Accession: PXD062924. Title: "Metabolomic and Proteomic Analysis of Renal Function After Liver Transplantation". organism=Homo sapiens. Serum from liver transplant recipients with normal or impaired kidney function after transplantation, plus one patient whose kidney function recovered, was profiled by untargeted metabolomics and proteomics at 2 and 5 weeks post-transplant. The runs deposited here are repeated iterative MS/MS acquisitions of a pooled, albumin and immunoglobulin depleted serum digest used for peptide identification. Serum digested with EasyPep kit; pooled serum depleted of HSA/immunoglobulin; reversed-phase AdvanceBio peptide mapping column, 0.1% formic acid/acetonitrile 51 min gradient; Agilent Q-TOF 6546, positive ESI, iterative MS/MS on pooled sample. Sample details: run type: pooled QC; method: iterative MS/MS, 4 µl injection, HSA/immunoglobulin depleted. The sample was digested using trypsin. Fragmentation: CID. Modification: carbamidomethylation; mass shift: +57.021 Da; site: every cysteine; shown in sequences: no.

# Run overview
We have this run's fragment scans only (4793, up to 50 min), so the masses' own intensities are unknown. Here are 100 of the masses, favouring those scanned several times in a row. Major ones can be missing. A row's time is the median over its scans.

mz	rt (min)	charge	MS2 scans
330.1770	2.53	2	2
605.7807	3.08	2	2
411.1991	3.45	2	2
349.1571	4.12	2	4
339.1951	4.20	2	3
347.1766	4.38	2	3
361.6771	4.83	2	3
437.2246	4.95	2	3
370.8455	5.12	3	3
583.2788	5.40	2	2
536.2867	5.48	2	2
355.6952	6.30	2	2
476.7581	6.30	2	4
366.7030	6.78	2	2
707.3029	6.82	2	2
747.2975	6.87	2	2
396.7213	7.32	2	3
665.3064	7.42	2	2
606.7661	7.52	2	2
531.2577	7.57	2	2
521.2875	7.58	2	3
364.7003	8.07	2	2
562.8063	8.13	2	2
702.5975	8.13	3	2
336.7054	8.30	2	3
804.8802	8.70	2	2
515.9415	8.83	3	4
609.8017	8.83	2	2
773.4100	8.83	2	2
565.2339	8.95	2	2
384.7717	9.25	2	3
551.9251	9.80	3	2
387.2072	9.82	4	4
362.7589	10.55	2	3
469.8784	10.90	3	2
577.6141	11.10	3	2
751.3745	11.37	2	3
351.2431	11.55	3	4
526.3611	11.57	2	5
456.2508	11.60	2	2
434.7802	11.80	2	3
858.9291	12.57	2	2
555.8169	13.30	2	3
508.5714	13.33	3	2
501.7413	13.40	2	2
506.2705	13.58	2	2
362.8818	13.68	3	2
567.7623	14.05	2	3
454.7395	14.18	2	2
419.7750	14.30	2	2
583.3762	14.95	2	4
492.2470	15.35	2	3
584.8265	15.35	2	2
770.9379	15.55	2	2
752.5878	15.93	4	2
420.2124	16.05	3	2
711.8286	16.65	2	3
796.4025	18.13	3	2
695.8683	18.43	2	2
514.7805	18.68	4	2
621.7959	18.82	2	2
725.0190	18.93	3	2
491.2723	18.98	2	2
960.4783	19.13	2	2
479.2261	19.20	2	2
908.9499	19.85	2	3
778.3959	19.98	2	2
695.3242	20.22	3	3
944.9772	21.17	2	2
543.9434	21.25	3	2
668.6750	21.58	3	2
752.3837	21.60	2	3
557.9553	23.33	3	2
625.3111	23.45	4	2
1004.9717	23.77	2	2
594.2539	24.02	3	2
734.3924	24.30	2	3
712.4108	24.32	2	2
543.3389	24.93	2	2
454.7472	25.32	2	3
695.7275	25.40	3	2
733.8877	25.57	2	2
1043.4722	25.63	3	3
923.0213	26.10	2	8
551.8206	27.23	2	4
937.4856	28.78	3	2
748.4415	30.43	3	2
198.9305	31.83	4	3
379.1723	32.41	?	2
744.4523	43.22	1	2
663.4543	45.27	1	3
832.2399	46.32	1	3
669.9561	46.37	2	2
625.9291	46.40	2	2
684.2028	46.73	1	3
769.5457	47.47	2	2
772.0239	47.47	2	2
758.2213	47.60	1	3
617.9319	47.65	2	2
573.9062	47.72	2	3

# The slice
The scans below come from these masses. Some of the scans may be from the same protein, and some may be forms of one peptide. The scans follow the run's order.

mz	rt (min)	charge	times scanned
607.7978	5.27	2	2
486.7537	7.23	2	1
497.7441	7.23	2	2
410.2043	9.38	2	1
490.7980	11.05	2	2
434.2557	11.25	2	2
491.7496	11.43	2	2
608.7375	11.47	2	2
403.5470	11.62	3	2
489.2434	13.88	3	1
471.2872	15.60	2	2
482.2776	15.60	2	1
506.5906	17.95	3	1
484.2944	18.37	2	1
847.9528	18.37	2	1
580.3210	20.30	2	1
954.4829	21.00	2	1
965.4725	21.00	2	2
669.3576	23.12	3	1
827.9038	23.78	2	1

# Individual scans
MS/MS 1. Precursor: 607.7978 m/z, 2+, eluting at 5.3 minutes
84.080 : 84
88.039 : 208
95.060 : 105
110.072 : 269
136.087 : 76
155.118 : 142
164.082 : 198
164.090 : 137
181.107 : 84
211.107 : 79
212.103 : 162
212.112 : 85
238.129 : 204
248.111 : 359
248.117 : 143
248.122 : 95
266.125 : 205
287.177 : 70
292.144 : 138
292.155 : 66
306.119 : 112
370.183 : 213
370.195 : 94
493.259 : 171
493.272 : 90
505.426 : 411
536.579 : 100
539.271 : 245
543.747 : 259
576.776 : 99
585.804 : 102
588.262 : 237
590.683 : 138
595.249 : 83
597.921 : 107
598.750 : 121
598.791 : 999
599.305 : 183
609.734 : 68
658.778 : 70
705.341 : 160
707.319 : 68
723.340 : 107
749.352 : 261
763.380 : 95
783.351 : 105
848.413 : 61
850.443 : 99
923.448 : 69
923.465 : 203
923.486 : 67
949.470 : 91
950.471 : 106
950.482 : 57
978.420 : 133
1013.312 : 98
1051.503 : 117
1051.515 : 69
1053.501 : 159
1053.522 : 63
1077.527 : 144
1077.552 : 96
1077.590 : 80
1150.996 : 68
Peak annotations: nothing assigned
Leading candidate: unknown

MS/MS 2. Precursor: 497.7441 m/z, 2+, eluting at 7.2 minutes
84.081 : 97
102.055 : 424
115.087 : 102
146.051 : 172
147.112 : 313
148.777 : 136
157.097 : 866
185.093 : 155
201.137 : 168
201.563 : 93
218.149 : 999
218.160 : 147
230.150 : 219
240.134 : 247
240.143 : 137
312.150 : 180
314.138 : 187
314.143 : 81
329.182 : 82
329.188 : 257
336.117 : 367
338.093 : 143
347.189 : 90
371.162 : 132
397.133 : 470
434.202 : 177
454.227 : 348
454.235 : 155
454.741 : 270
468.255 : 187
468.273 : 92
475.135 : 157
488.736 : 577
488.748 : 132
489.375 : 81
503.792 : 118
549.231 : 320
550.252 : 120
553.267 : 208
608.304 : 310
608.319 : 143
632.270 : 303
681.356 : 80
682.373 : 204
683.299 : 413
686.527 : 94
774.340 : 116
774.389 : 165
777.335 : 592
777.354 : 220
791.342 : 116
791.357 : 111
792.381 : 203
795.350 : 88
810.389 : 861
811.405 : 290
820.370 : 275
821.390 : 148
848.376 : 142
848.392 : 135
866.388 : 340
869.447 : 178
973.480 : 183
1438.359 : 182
Peak annotations: 147.112 y1, 218.149 y2, 347.189 y3, 810.389 y7, 454.227 y8(2+), 185.093 b2, 336.117 b3, 777.335 b7, 848.376 b8, 329.182 y3-H2O, 792.381 y7-H2O, 157.097 a2, 488.736 precursor-H2O(2+), 84.081 imm K-NH3, 102.055 imm E
Leading candidate: SPELQAEAK with a sodium ion in place of a proton (+21.982 Da); the site is not settled
Confidence: 90%
Source protein: Apolipoprotein A-II (APOA2, P02652)

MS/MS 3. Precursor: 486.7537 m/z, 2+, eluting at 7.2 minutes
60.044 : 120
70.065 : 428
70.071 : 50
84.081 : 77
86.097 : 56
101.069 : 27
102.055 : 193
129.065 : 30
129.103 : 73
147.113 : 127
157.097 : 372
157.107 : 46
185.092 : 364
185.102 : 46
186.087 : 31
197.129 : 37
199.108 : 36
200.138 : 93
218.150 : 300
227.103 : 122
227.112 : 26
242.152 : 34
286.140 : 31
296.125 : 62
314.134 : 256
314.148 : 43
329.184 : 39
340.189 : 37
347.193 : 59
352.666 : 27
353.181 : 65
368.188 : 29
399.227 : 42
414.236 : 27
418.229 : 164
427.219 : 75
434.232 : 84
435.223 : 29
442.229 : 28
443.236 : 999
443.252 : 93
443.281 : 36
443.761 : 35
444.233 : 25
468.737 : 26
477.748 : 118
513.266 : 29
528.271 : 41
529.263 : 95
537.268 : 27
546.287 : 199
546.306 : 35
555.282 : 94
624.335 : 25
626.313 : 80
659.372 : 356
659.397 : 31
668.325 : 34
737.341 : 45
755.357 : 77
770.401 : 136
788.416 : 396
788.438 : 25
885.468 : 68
Relative to scan 2, the neutral mass is about 21.98 Da lighter. Recurring here: that scan's b2, y1, y2 and y3. Shifted by that mass, divided by the ion's charge: that scan's b3 to 314.134, b7 to 755.357, y7 to 788.416, y8(2+) to 443.236.
Peak annotations: 147.113 y1, 218.150 y2, 347.193 y3, 418.229 y4, 546.287 y5, 659.372 y6, 788.416 y7, 885.468 y8, 443.236 y8(2+), 185.092 b2, 314.134 b3, 427.219 b4, 555.282 b5, 626.313 b6, 755.357 b7, 129.103 y1-H2O, 200.138 y2-H2O, 329.184 y3-H2O, 529.263 y5-NH3, 770.401 y7-H2O, 434.232 y8-H2O(2+), 296.125 b3-H2O, 537.268 b5-H2O, 737.341 b7-H2O, 60.044 a1, 157.097 a2, 286.140 a3, 399.227 a4, 477.748 precursor-H2O(2+), 199.108 int(PE-CO), 227.103 int(PE), 340.189 int(PEL), 442.229 int(ELQA), 668.325 int(PELQAE), 70.065 imm P, 84.081 imm K-NH3, 86.097 imm L/I, 102.055 imm E
Leading candidate: SPELQAEAK
Confidence: 99%
Source protein: Apolipoprotein A-II (APOA2, P02652)

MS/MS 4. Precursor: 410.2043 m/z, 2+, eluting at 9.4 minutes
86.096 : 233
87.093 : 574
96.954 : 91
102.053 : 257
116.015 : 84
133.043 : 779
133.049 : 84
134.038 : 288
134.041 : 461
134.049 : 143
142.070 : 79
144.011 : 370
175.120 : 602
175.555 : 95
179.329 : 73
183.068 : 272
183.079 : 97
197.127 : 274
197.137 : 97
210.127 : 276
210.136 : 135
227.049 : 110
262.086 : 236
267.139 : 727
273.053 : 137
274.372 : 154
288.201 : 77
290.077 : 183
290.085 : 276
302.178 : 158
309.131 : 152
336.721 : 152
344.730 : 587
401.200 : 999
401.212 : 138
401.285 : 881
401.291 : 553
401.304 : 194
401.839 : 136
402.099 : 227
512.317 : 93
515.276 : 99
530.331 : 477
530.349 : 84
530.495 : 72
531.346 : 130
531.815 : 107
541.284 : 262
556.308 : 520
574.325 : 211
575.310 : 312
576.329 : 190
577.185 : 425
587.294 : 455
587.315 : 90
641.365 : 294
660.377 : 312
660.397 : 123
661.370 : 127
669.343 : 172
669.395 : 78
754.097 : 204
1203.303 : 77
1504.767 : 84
Peak annotations: 175.120 y1, 288.201 y2, 587.315 y5, 401.200 precursor-H2O(2+), 86.096 imm L/I
Leading candidate: TMDPSIR
Confidence: 40%
Source protein: Apolipoprotein(a) (LPA, P08519), if the peptide is right

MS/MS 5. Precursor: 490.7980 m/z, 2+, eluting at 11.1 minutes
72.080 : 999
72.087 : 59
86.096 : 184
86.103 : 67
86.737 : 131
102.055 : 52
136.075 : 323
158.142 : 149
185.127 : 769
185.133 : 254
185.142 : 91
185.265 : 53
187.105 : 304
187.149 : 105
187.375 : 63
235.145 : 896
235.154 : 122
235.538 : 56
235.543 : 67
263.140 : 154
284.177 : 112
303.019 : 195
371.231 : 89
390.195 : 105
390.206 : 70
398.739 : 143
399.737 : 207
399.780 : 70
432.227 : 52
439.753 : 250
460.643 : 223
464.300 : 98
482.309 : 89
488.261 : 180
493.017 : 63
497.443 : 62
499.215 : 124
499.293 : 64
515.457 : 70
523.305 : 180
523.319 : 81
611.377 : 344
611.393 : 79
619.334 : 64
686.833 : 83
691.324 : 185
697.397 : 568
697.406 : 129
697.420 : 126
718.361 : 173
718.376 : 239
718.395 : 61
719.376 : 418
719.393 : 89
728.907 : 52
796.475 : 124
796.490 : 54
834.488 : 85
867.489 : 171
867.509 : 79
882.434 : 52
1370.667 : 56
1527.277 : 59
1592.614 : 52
Peak annotations: 284.177 y2, 482.309 y4, 697.397 y6, 796.475 y7, 398.739 y7(2+), 867.509 y8, 185.127 b2, 371.231 b4, 499.293 b5, 697.420 b7, 834.488 b8, 464.300 y4-H2O, 72.080 imm V, 86.096 imm L/I
Leading candidate: LAVSQVVHK
Confidence: 99%
Source protein: Alpha-1-antichymotrypsin (SERPINA3, P01011)

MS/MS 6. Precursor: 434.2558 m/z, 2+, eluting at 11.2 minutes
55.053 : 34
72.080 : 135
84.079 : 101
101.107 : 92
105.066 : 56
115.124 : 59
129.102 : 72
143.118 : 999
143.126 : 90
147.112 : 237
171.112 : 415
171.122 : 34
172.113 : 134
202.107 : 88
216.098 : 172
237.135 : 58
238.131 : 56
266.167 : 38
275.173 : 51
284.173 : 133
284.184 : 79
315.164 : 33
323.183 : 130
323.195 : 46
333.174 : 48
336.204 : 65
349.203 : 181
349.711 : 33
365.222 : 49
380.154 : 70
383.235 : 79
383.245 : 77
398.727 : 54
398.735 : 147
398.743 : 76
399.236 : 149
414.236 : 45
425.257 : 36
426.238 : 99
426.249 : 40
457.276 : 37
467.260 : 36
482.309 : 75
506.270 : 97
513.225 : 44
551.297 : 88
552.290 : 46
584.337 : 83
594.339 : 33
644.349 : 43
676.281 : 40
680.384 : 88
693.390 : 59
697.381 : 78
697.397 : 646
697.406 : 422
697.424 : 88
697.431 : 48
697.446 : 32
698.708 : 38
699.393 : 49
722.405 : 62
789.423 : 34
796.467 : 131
Relative to scan 5, this peptide measures about 113.08 Da lighter. Shared peaks include that scan's y2, y4, y6, y7 and y7(2+). Moved by the same mass: scan 5's b7 to 584.337 (b6 here).
Peak annotations: 147.112 y1, 284.173 y2, 383.245 y3, 482.309 y4, 697.397 y6, 349.203 y6(2+), 796.467 y7, 398.735 y7(2+), 171.112 b2, 584.337 b6, 129.102 y1-H2O, 680.384 y6-NH3, 467.260 b5-H2O, 143.118 a2, 425.257 precursor-H2O(2+), 216.098 int(SQ), 237.135 int(VH), 315.164 int(VSQ), 336.204 int(VVH), 414.236 int(VSQV), 72.080 imm V, 84.079 imm K-NH3, 101.107 imm K, 172.113 b2 M+1, 399.236 y7(2+) M+1
Leading candidate: AVSQVVHK
Confidence: 99%
Source protein: Alpha-1-antichymotrypsin (SERPINA3, P01011)

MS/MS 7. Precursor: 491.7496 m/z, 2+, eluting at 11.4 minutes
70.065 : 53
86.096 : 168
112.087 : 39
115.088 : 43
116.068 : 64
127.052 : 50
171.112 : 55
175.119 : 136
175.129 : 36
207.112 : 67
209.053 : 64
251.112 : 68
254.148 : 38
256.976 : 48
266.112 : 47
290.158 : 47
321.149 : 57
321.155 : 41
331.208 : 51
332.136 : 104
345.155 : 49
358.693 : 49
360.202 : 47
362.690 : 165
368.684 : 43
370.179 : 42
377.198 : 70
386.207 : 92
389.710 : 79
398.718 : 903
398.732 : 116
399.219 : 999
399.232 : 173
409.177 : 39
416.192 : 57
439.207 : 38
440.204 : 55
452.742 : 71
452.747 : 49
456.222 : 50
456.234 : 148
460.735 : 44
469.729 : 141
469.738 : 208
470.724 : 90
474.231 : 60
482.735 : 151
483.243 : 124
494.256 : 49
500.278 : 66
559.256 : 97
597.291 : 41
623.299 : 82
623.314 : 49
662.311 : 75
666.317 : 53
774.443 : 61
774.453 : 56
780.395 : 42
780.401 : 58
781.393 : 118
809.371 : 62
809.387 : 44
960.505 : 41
Peak annotations: 175.119 y1, 774.443 y8, 456.234 y9(2+), 209.053 b2, 409.177 b4, 386.207 y4-H2O, 500.278 y5-NH3, 662.311 b7-H2O, 482.735 precursor-H2O(2+), 483.243 precursor-NH3(2+), 86.096 imm L/I, 112.087 imm R-NH3
Leading candidate: ADLSGITGAR with a sodium ion in place of a proton (+21.982 Da) (unlocalised)
Confidence: 30%
Source protein: Alpha-1-antichymotrypsin (SERPINA3, P01011), if the peptide is right

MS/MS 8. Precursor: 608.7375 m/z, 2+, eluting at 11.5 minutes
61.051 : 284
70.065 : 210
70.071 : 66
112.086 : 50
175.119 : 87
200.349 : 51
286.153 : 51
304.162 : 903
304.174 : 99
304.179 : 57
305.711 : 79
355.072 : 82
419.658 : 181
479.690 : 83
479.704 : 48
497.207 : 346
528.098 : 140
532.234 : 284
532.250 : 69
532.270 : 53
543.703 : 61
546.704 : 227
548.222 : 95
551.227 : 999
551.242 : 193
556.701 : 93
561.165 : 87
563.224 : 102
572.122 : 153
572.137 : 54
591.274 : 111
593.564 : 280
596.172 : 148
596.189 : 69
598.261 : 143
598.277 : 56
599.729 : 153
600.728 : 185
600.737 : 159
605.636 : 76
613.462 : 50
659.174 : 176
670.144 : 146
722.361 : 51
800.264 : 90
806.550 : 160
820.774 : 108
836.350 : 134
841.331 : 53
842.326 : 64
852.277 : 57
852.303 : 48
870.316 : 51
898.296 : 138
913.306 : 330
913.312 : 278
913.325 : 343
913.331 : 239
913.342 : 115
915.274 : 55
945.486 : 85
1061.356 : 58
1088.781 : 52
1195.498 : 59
Peak annotations: 175.119 y1, 304.162 y2, 532.270 y4, 572.122 b4, 913.312 b7, 286.153 y2-H2O, 599.729 precursor-H2O(2+), 112.086 imm R-NH3
Leading candidate: DNCCILDER with a sodium ion in place of a proton (+21.982 Da) (unlocalised)
Confidence: 90%
Source protein: Fibrinogen gamma chain (FGG, P02679)

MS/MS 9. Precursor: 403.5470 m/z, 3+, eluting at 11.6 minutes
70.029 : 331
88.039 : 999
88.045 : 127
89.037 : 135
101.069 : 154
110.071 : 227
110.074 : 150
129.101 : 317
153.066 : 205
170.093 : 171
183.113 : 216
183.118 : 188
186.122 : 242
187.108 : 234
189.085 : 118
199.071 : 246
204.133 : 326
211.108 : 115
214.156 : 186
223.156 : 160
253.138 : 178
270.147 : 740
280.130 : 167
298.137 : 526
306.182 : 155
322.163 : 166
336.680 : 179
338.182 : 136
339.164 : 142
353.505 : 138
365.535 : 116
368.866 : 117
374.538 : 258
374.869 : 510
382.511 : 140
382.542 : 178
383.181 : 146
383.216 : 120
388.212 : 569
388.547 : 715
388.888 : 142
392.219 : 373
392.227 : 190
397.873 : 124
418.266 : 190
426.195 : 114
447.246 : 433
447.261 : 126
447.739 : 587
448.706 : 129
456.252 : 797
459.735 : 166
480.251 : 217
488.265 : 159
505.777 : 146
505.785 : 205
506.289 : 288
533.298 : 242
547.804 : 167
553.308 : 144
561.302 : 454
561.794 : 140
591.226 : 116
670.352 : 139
Peak annotations: 204.133 y2, 418.266 y4, 533.298 y5, 670.352 y6, 392.219 y7(2+), 456.252 y8(2+), 505.785 y9(2+), 199.071 b2, 298.137 b3, 426.195 b4, 129.101 y1-H2O, 186.122 y2-H2O, 187.108 y2-NH3, 383.216 y7-H2O(2+), 447.246 y8-H2O(2+), 447.739 y8-NH3(2+), 280.130 b3-H2O, 88.039 a1, 270.147 a3, 397.873 precursor-NH3(3+), 183.113 int(T(-h2o)V), 101.069 imm Q, 110.071 imm H
Leading candidate: DT(-h2o)VQIHDITGK
Confidence: 60%
Not ruled out: D(-h2o)TVQIHDITGK (30%)
Source protein: Fibrinogen gamma chain (FGG, P02679)

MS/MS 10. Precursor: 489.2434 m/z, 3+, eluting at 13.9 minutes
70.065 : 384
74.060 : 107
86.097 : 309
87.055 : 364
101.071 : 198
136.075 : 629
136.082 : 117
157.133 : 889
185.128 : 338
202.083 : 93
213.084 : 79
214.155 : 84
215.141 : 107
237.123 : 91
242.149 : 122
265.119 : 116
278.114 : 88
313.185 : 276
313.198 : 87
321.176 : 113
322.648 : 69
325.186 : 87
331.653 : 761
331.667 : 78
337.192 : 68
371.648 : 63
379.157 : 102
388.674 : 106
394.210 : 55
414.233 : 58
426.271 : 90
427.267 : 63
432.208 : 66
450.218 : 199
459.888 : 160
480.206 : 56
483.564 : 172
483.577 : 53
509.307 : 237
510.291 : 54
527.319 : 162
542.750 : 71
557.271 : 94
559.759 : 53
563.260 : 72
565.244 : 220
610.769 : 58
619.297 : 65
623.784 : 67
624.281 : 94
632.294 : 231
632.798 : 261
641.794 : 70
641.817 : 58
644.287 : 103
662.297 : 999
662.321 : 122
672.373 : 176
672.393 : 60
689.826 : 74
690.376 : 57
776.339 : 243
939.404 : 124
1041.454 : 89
Peak annotations: 74.060 y1(2+), 321.176 y3, 450.218 y4, 565.244 y5, 662.297 y6, 331.653 y6(2+), 776.339 y7, 388.674 y7(2+), 939.404 y8, 185.128 b2, 313.185 b3, 426.271 b4, 527.319 b5, 690.376 b6, 432.208 y4-H2O, 644.287 y6-H2O, 322.648 y6-H2O(2+), 632.294 y11-H2O(2+), 509.307 b5-H2O, 510.291 b5-NH3, 672.373 b6-H2O, 157.133 a2, 483.564 precursor-NH3(3+), 214.155 int(IQ-CO), 215.141 int(LT), 237.123 int(TY-CO), 242.149 int(IQ), 265.119 int(TY), 278.114 int(YN), 70.065 imm P, 86.097 imm L/I, 87.055 imm N, 101.071 imm Q, 136.075 imm Y, 632.798 y11-H2O(2+) M+1
Leading candidate: AIQLTYNPDESSK
Confidence: 99%
Source protein: Fibrinogen gamma chain (FGG, P02679)

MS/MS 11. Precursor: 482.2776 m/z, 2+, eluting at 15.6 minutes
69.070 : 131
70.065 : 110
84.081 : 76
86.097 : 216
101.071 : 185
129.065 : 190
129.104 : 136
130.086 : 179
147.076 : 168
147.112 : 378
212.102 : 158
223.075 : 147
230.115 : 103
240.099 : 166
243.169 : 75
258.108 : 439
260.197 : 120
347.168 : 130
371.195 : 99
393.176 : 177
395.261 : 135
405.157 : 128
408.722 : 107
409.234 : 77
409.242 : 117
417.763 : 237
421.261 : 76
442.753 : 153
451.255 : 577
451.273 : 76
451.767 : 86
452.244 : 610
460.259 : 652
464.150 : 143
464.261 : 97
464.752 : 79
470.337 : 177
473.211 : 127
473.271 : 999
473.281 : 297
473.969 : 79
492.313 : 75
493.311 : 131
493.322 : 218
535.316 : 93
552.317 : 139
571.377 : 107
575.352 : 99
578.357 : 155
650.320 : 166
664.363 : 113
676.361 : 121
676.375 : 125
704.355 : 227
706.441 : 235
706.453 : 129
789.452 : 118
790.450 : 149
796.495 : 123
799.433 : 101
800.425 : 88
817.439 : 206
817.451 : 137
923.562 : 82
Peak annotations: nothing assigned
Leading candidate: no reliable match

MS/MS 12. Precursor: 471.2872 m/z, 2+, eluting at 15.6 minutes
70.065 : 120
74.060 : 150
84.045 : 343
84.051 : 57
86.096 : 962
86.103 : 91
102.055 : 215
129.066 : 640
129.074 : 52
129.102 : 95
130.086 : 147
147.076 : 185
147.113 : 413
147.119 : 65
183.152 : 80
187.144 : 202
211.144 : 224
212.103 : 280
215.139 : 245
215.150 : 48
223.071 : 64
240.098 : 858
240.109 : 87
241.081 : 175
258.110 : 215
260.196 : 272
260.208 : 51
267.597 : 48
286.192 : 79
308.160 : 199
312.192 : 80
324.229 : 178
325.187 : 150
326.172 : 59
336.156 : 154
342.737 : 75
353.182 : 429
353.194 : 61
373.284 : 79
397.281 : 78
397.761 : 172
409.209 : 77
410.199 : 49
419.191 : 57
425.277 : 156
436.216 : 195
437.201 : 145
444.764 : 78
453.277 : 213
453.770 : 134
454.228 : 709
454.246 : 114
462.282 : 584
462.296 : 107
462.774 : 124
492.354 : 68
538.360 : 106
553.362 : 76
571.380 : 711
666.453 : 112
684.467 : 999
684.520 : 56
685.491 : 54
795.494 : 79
Peak annotations: 147.113 y1, 260.196 y2, 373.284 y3, 571.380 y5, 286.192 y5(2+), 684.467 y6, 342.737 y6(2+), 258.110 b2, 129.102 y1-H2O, 130.086 y1-NH3, 553.362 y5-H2O, 666.453 y6-H2O, 795.494 y7-NH3, 397.761 y7-H2O(2+), 240.098 b2-H2O, 241.081 b2-NH3, 353.182 b3-H2O, 454.228 b4-H2O, 102.055 a1, 462.282 precursor-H2O(2+), 462.774 precursor-NH3(2+), 187.144 int(LT-CO), 211.144 int(PL), 215.139 int(LT), 312.192 int(LTP), 324.229 int(PLI), 425.277 int(LTPL), 70.065 imm P, 74.060 imm T, 84.045 imm E-H2O, 86.096 imm L/I
Leading candidate: EQLTPLIK
Confidence: 99%
Source protein: Apolipoprotein A-II (APOA2, P02652)

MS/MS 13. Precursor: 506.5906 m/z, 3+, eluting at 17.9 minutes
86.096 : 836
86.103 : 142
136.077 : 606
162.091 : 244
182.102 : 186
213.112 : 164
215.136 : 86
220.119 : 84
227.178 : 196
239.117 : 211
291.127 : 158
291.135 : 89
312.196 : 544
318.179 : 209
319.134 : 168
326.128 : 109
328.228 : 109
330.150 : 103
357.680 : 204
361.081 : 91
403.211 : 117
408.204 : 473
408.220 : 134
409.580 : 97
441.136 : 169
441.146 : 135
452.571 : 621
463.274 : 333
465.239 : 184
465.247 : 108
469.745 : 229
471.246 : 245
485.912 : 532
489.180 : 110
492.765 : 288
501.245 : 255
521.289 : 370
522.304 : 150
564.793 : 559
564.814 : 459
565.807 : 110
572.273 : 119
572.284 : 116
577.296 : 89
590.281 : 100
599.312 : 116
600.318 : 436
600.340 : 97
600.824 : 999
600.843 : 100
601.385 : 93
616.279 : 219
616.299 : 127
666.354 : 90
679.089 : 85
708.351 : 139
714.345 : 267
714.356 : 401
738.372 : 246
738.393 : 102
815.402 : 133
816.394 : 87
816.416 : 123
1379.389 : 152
Peak annotations: 577.296 y5, 714.356 y6, 357.680 y6(2+), 815.402 y7, 408.204 y7(2+), 521.289 y9(2+), 564.814 y10(2+), 600.318 y11(2+), 319.134 b2, 590.281 b5, 471.246 b8(2+), 572.273 b10(2+), 162.091 a1, 291.135 a2, 86.096 imm L/I, 136.077 imm Y
Leading candidate: (+26)-YEASILTHDSSIR
Confidence: 60%
Source protein: Fibrinogen gamma chain (FGG, P02679), if the peptide is right

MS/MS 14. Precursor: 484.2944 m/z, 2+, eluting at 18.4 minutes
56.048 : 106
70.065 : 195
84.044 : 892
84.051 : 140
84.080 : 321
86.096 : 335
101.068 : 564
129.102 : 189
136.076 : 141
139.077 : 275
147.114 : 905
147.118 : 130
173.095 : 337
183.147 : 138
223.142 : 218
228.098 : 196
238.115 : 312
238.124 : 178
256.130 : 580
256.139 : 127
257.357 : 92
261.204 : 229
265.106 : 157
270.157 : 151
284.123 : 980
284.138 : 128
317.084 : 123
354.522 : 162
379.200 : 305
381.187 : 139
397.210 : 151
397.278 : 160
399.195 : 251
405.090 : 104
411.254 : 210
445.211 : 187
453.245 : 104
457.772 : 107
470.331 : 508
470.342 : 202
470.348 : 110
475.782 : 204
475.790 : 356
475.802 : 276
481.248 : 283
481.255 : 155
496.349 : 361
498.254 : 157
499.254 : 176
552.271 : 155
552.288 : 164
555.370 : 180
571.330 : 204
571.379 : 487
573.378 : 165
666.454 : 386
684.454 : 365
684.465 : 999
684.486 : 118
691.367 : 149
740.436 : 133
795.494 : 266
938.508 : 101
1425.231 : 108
Relative to scan 12, this peptide measures about 26.01 Da heavier. The peaks in common include that scan's y1, y5 and y6. Shifted by that mass: scan 12's b2 to 284.123.
Peak annotations: 147.114 y1, 470.331 y4, 571.379 y5, 684.465 y6, 284.123 b2, 397.210 b3, 498.254 b4, 129.102 y1-H2O, 666.454 y6-H2O, 795.494 y7-NH3, 379.200 b3-H2O, 691.367 b6-NH3, 256.130 a2, 475.782 precursor-NH3(2+), 70.065 imm P, 84.044 imm E-H2O, 84.080 imm K-NH3, 86.096 imm L/I
Leading candidate: (+26)-EQLTPLIK
Confidence: 85%
Source protein: Apolipoprotein A-II (APOA2, P02652)

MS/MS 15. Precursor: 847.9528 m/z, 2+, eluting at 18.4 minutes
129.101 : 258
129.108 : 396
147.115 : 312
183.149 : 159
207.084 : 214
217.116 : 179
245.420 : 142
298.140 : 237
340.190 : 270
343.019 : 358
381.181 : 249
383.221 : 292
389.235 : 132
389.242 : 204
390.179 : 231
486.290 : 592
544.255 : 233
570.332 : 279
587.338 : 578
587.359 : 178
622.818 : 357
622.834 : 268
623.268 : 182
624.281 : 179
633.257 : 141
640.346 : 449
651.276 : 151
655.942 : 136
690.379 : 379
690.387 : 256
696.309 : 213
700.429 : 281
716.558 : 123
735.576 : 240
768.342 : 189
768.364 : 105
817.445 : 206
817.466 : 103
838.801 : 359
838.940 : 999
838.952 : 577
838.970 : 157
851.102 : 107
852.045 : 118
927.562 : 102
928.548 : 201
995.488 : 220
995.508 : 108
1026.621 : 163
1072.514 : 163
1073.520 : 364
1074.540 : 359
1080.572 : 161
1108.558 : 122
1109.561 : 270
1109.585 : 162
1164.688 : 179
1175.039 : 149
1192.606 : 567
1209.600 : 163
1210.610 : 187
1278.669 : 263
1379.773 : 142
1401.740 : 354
Peak annotations: 147.115 y1, 389.242 y3, 486.290 y4, 587.338 y5, 700.429 y6, 927.562 y8, 1026.621 y9, 1379.773 y12, 690.379 y12(2+), 768.342 b7, 995.488 b9, 1108.558 b10, 1209.600 b11, 129.101 y1-H2O, 298.140 b3-H2O, 651.276 b6-H2O, 1192.606 b11-NH3, 1401.740 b13-H2O, 1080.572 a10, 838.952 precursor-H2O(2+), 340.190 int(PLE), 1210.610 b11 M+1
Leading candidate: ESVTDHVNLITPLEK
Confidence: 99%
Source protein: Serum amyloid P-component (APCS, P02743)

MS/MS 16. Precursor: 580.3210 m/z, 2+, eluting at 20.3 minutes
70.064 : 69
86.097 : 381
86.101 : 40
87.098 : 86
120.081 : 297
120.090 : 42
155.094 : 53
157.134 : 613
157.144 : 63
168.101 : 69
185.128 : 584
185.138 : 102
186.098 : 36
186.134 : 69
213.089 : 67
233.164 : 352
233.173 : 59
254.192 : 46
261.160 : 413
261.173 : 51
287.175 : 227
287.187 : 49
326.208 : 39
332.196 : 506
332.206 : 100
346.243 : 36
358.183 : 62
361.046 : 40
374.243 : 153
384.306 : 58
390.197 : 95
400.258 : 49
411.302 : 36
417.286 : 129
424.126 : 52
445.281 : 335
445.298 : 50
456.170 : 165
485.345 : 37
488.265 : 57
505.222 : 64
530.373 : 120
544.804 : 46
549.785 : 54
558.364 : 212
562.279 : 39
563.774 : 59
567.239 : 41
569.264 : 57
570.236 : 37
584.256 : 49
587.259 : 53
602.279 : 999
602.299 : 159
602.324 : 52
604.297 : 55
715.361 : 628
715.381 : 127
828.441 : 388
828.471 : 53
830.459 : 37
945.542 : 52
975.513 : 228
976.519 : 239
Peak annotations: 390.197 y3, 505.222 y4, 602.279 y5, 715.361 y6, 358.183 y6(2+), 828.441 y7, 975.513 y8, 488.265 y8(2+), 544.804 y9(2+), 185.128 b2, 332.196 b3, 445.281 b4, 558.364 b5, 157.134 a2, 417.286 a4, 530.373 a5, 233.164 int(LF-CO), 261.160 int(LF), 374.243 int(LFI), 456.170 int(PDQD), 70.064 imm P, 86.097 imm L/I, 120.081 imm F, 87.098 imm L/I M+1, 976.519 y8 M+1
Leading candidate: ALFILPDQDK
Confidence: 99%
Source protein: Alpha-1-antichymotrypsin (SERPINA3, P01011)

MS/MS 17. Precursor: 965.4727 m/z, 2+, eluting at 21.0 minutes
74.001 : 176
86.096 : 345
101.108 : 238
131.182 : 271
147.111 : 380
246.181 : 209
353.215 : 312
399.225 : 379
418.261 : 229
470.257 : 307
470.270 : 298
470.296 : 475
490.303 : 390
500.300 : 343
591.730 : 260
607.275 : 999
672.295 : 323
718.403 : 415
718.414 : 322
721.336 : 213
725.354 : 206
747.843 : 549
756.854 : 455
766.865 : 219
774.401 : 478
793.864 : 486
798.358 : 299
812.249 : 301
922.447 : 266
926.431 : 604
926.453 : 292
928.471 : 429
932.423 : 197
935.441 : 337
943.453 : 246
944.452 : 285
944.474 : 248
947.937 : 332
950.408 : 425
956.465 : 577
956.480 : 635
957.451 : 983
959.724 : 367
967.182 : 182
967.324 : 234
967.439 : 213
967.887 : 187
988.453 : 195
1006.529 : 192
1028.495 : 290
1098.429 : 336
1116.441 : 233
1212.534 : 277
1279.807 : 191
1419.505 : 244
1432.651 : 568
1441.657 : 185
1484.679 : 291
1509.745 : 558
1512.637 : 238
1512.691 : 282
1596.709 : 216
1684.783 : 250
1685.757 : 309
Peak annotations: 147.111 y1, 246.181 y2, 418.261 y4, 718.414 y8, 1432.651 y14, 399.225 b4, 774.401 b7, 1212.534 b11, 1441.657 b14, 1512.691 b15, 1684.783 b17, 1484.679 a15, 956.465 precursor-H2O(2+), 86.096 imm L/I, 101.108 imm K
Leading candidate: AVLDVFEEGTEASAATAVK with a sodium ion in place of a proton (+21.982 Da); the site is not settled
Confidence: 40%
Source protein: Alpha-1-antichymotrypsin (SERPINA3, P01011), if the peptide is right

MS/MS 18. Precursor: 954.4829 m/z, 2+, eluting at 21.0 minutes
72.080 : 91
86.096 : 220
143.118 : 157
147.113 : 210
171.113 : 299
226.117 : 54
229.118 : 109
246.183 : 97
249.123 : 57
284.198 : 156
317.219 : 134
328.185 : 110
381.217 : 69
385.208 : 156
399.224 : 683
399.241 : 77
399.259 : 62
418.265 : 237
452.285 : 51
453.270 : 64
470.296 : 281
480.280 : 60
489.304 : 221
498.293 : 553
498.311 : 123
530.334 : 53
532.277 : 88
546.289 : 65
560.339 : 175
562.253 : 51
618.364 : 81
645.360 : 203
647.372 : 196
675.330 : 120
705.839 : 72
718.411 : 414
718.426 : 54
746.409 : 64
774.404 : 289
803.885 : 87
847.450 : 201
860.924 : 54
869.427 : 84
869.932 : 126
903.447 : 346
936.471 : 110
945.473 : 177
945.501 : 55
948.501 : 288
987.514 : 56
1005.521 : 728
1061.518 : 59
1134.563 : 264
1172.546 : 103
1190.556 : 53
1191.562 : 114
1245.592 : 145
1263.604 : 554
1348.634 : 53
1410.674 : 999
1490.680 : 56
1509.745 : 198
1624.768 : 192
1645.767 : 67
Peak annotations: 147.113 y1, 246.183 y2, 317.219 y3, 418.265 y4, 489.304 y5, 560.339 y6, 647.372 y7, 718.411 y8, 847.450 y9, 948.501 y10, 1005.521 y11, 1134.563 y12, 1263.604 y13, 1410.674 y14, 705.839 y14(2+), 1509.745 y15, 1624.768 y16, 869.427 y17(2+), 171.113 b2, 284.198 b3, 399.224 b4, 498.293 b5, 645.360 b6, 774.404 b7, 903.447 b8, 1061.518 b10, 1190.556 b11, 1348.634 b13, 987.514 y11-H2O, 1245.592 y13-H2O, 803.885 y16-H2O(2+), 860.924 y17-NH3(2+), 381.217 b4-H2O, 480.280 b5-H2O, 1172.546 b11-H2O, 143.118 a2, 470.296 a5, 746.409 a7, 945.473 precursor-H2O(2+), 229.118 int(LD), 328.185 int(VLD), 72.080 imm V, 86.096 imm L/I, 869.932 y17(2+) M+1
Leading candidate: AVLDVFEEGTEASAATAVK
Confidence: 99%
Source protein: Alpha-1-antichymotrypsin (SERPINA3, P01011)

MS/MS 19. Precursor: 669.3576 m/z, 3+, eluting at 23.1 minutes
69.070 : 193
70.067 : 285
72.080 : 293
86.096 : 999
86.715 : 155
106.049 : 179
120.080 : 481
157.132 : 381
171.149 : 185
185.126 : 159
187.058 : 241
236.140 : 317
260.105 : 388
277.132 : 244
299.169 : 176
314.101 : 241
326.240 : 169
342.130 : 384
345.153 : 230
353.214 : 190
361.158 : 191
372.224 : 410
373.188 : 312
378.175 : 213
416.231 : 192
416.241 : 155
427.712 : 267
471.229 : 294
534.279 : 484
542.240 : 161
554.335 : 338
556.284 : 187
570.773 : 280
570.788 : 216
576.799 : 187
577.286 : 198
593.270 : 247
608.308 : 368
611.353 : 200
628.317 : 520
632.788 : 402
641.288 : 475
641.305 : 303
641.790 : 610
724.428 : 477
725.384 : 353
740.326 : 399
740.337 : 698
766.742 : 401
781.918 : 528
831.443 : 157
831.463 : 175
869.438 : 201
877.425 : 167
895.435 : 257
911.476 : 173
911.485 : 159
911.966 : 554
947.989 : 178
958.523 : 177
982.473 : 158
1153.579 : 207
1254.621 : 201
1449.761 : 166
Peak annotations: 372.224 y3, 570.773 y10(2+), 1449.761 y13, 725.384 y13(2+), 781.918 y14(2+), 831.463 y15(2+), 911.476 y16(2+), 185.126 b2, 345.153 b3, 157.132 a2, 299.169 int(GIQ), 373.188 int(CVL), 70.067 imm P, 72.080 imm V, 86.096 imm L/I
Leading candidate: IACVLPVLMDGIQSHPQK
Confidence: 55%
Source protein: Complement component C7 (C7, P10643), if the peptide is right

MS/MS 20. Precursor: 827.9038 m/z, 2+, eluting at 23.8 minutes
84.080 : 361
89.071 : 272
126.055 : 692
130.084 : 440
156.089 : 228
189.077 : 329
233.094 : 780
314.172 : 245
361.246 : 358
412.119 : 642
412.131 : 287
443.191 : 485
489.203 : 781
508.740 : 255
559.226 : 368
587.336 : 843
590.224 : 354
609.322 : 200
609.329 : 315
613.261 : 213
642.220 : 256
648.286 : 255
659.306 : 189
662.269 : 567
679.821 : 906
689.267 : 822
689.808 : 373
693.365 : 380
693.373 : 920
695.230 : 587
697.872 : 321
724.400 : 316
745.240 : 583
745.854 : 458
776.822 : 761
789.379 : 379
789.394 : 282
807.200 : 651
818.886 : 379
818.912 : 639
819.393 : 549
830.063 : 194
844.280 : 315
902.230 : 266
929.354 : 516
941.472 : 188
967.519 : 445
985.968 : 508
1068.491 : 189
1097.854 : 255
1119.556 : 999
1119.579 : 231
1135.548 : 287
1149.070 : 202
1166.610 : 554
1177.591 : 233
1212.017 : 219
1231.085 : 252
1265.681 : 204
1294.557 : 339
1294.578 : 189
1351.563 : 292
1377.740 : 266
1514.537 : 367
Peak annotations: nothing assigned
Leading candidate: no confident match

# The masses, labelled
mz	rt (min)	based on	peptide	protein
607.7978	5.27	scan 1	no label	-
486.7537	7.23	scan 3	SPELQAEAK	APOA2
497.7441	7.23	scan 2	SPELQAEAK, carrying a sodium ion in place of a proton (+21.982 Da) at an undetermined site	APOA2
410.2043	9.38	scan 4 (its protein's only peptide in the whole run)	TMDPSIR (only a guess)	LPA, if the peptide is right (rests on one peptide)
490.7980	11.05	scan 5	LAVSQVVHK	SERPINA3
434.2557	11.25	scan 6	AVSQVVHK	SERPINA3
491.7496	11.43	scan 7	ADLSGITGAR with a sodium ion in place of a proton (+21.982 Da) (unlocalised) (only a guess)	SERPINA3, if the peptide is right
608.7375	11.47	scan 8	DNCCILDER + a sodium ion in place of a proton (+21.982 Da) (site open)	FGG
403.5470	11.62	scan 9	DT(-h2o)VQIHDITGK (site uncertain)	FGG
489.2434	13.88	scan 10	AIQLTYNPDESSK	FGG
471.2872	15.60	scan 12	EQLTPLIK	APOA2
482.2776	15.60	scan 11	no label	-
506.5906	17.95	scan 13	(+26)-YEASILTHDSSIR (uncertain)	FGG, if the peptide is right
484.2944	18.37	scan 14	(+26)-EQLTPLIK	APOA2
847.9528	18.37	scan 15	ESVTDHVNLITPLEK	APCS
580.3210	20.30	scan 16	ALFILPDQDK	SERPINA3
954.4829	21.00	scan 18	AVLDVFEEGTEASAATAVK	SERPINA3
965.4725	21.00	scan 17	AVLDVFEEGTEASAATAVK, carrying a sodium ion in place of a proton (+21.982 Da) at an undetermined site (only a guess)	SERPINA3, if the peptide is right
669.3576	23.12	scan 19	IACVLPVLMDGIQSHPQK (uncertain)	C7, if the peptide is right
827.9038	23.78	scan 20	no label	-

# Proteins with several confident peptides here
- Scans 2, 3, 12 and 14: 2 peptides of Apolipoprotein A-II (APOA2, P02652). These scans cover residues 54-62 and 70-77 of its 100 residues.
- Scans 5, 6, 16 and 18: 4 peptides of Alpha-1-antichymotrypsin (SERPINA3, P01011). These scans cover residues 274-283 and 352-379 of its 423 residues. Scans 7 and 17 may belong here too.
- Scans 8, 9 and 10: 3 peptides of Fibrinogen gamma chain (FGG, P02679). These scans cover residues 32-40, 89-101 and 167-177 of its 453 residues. Scan 13 may belong here too.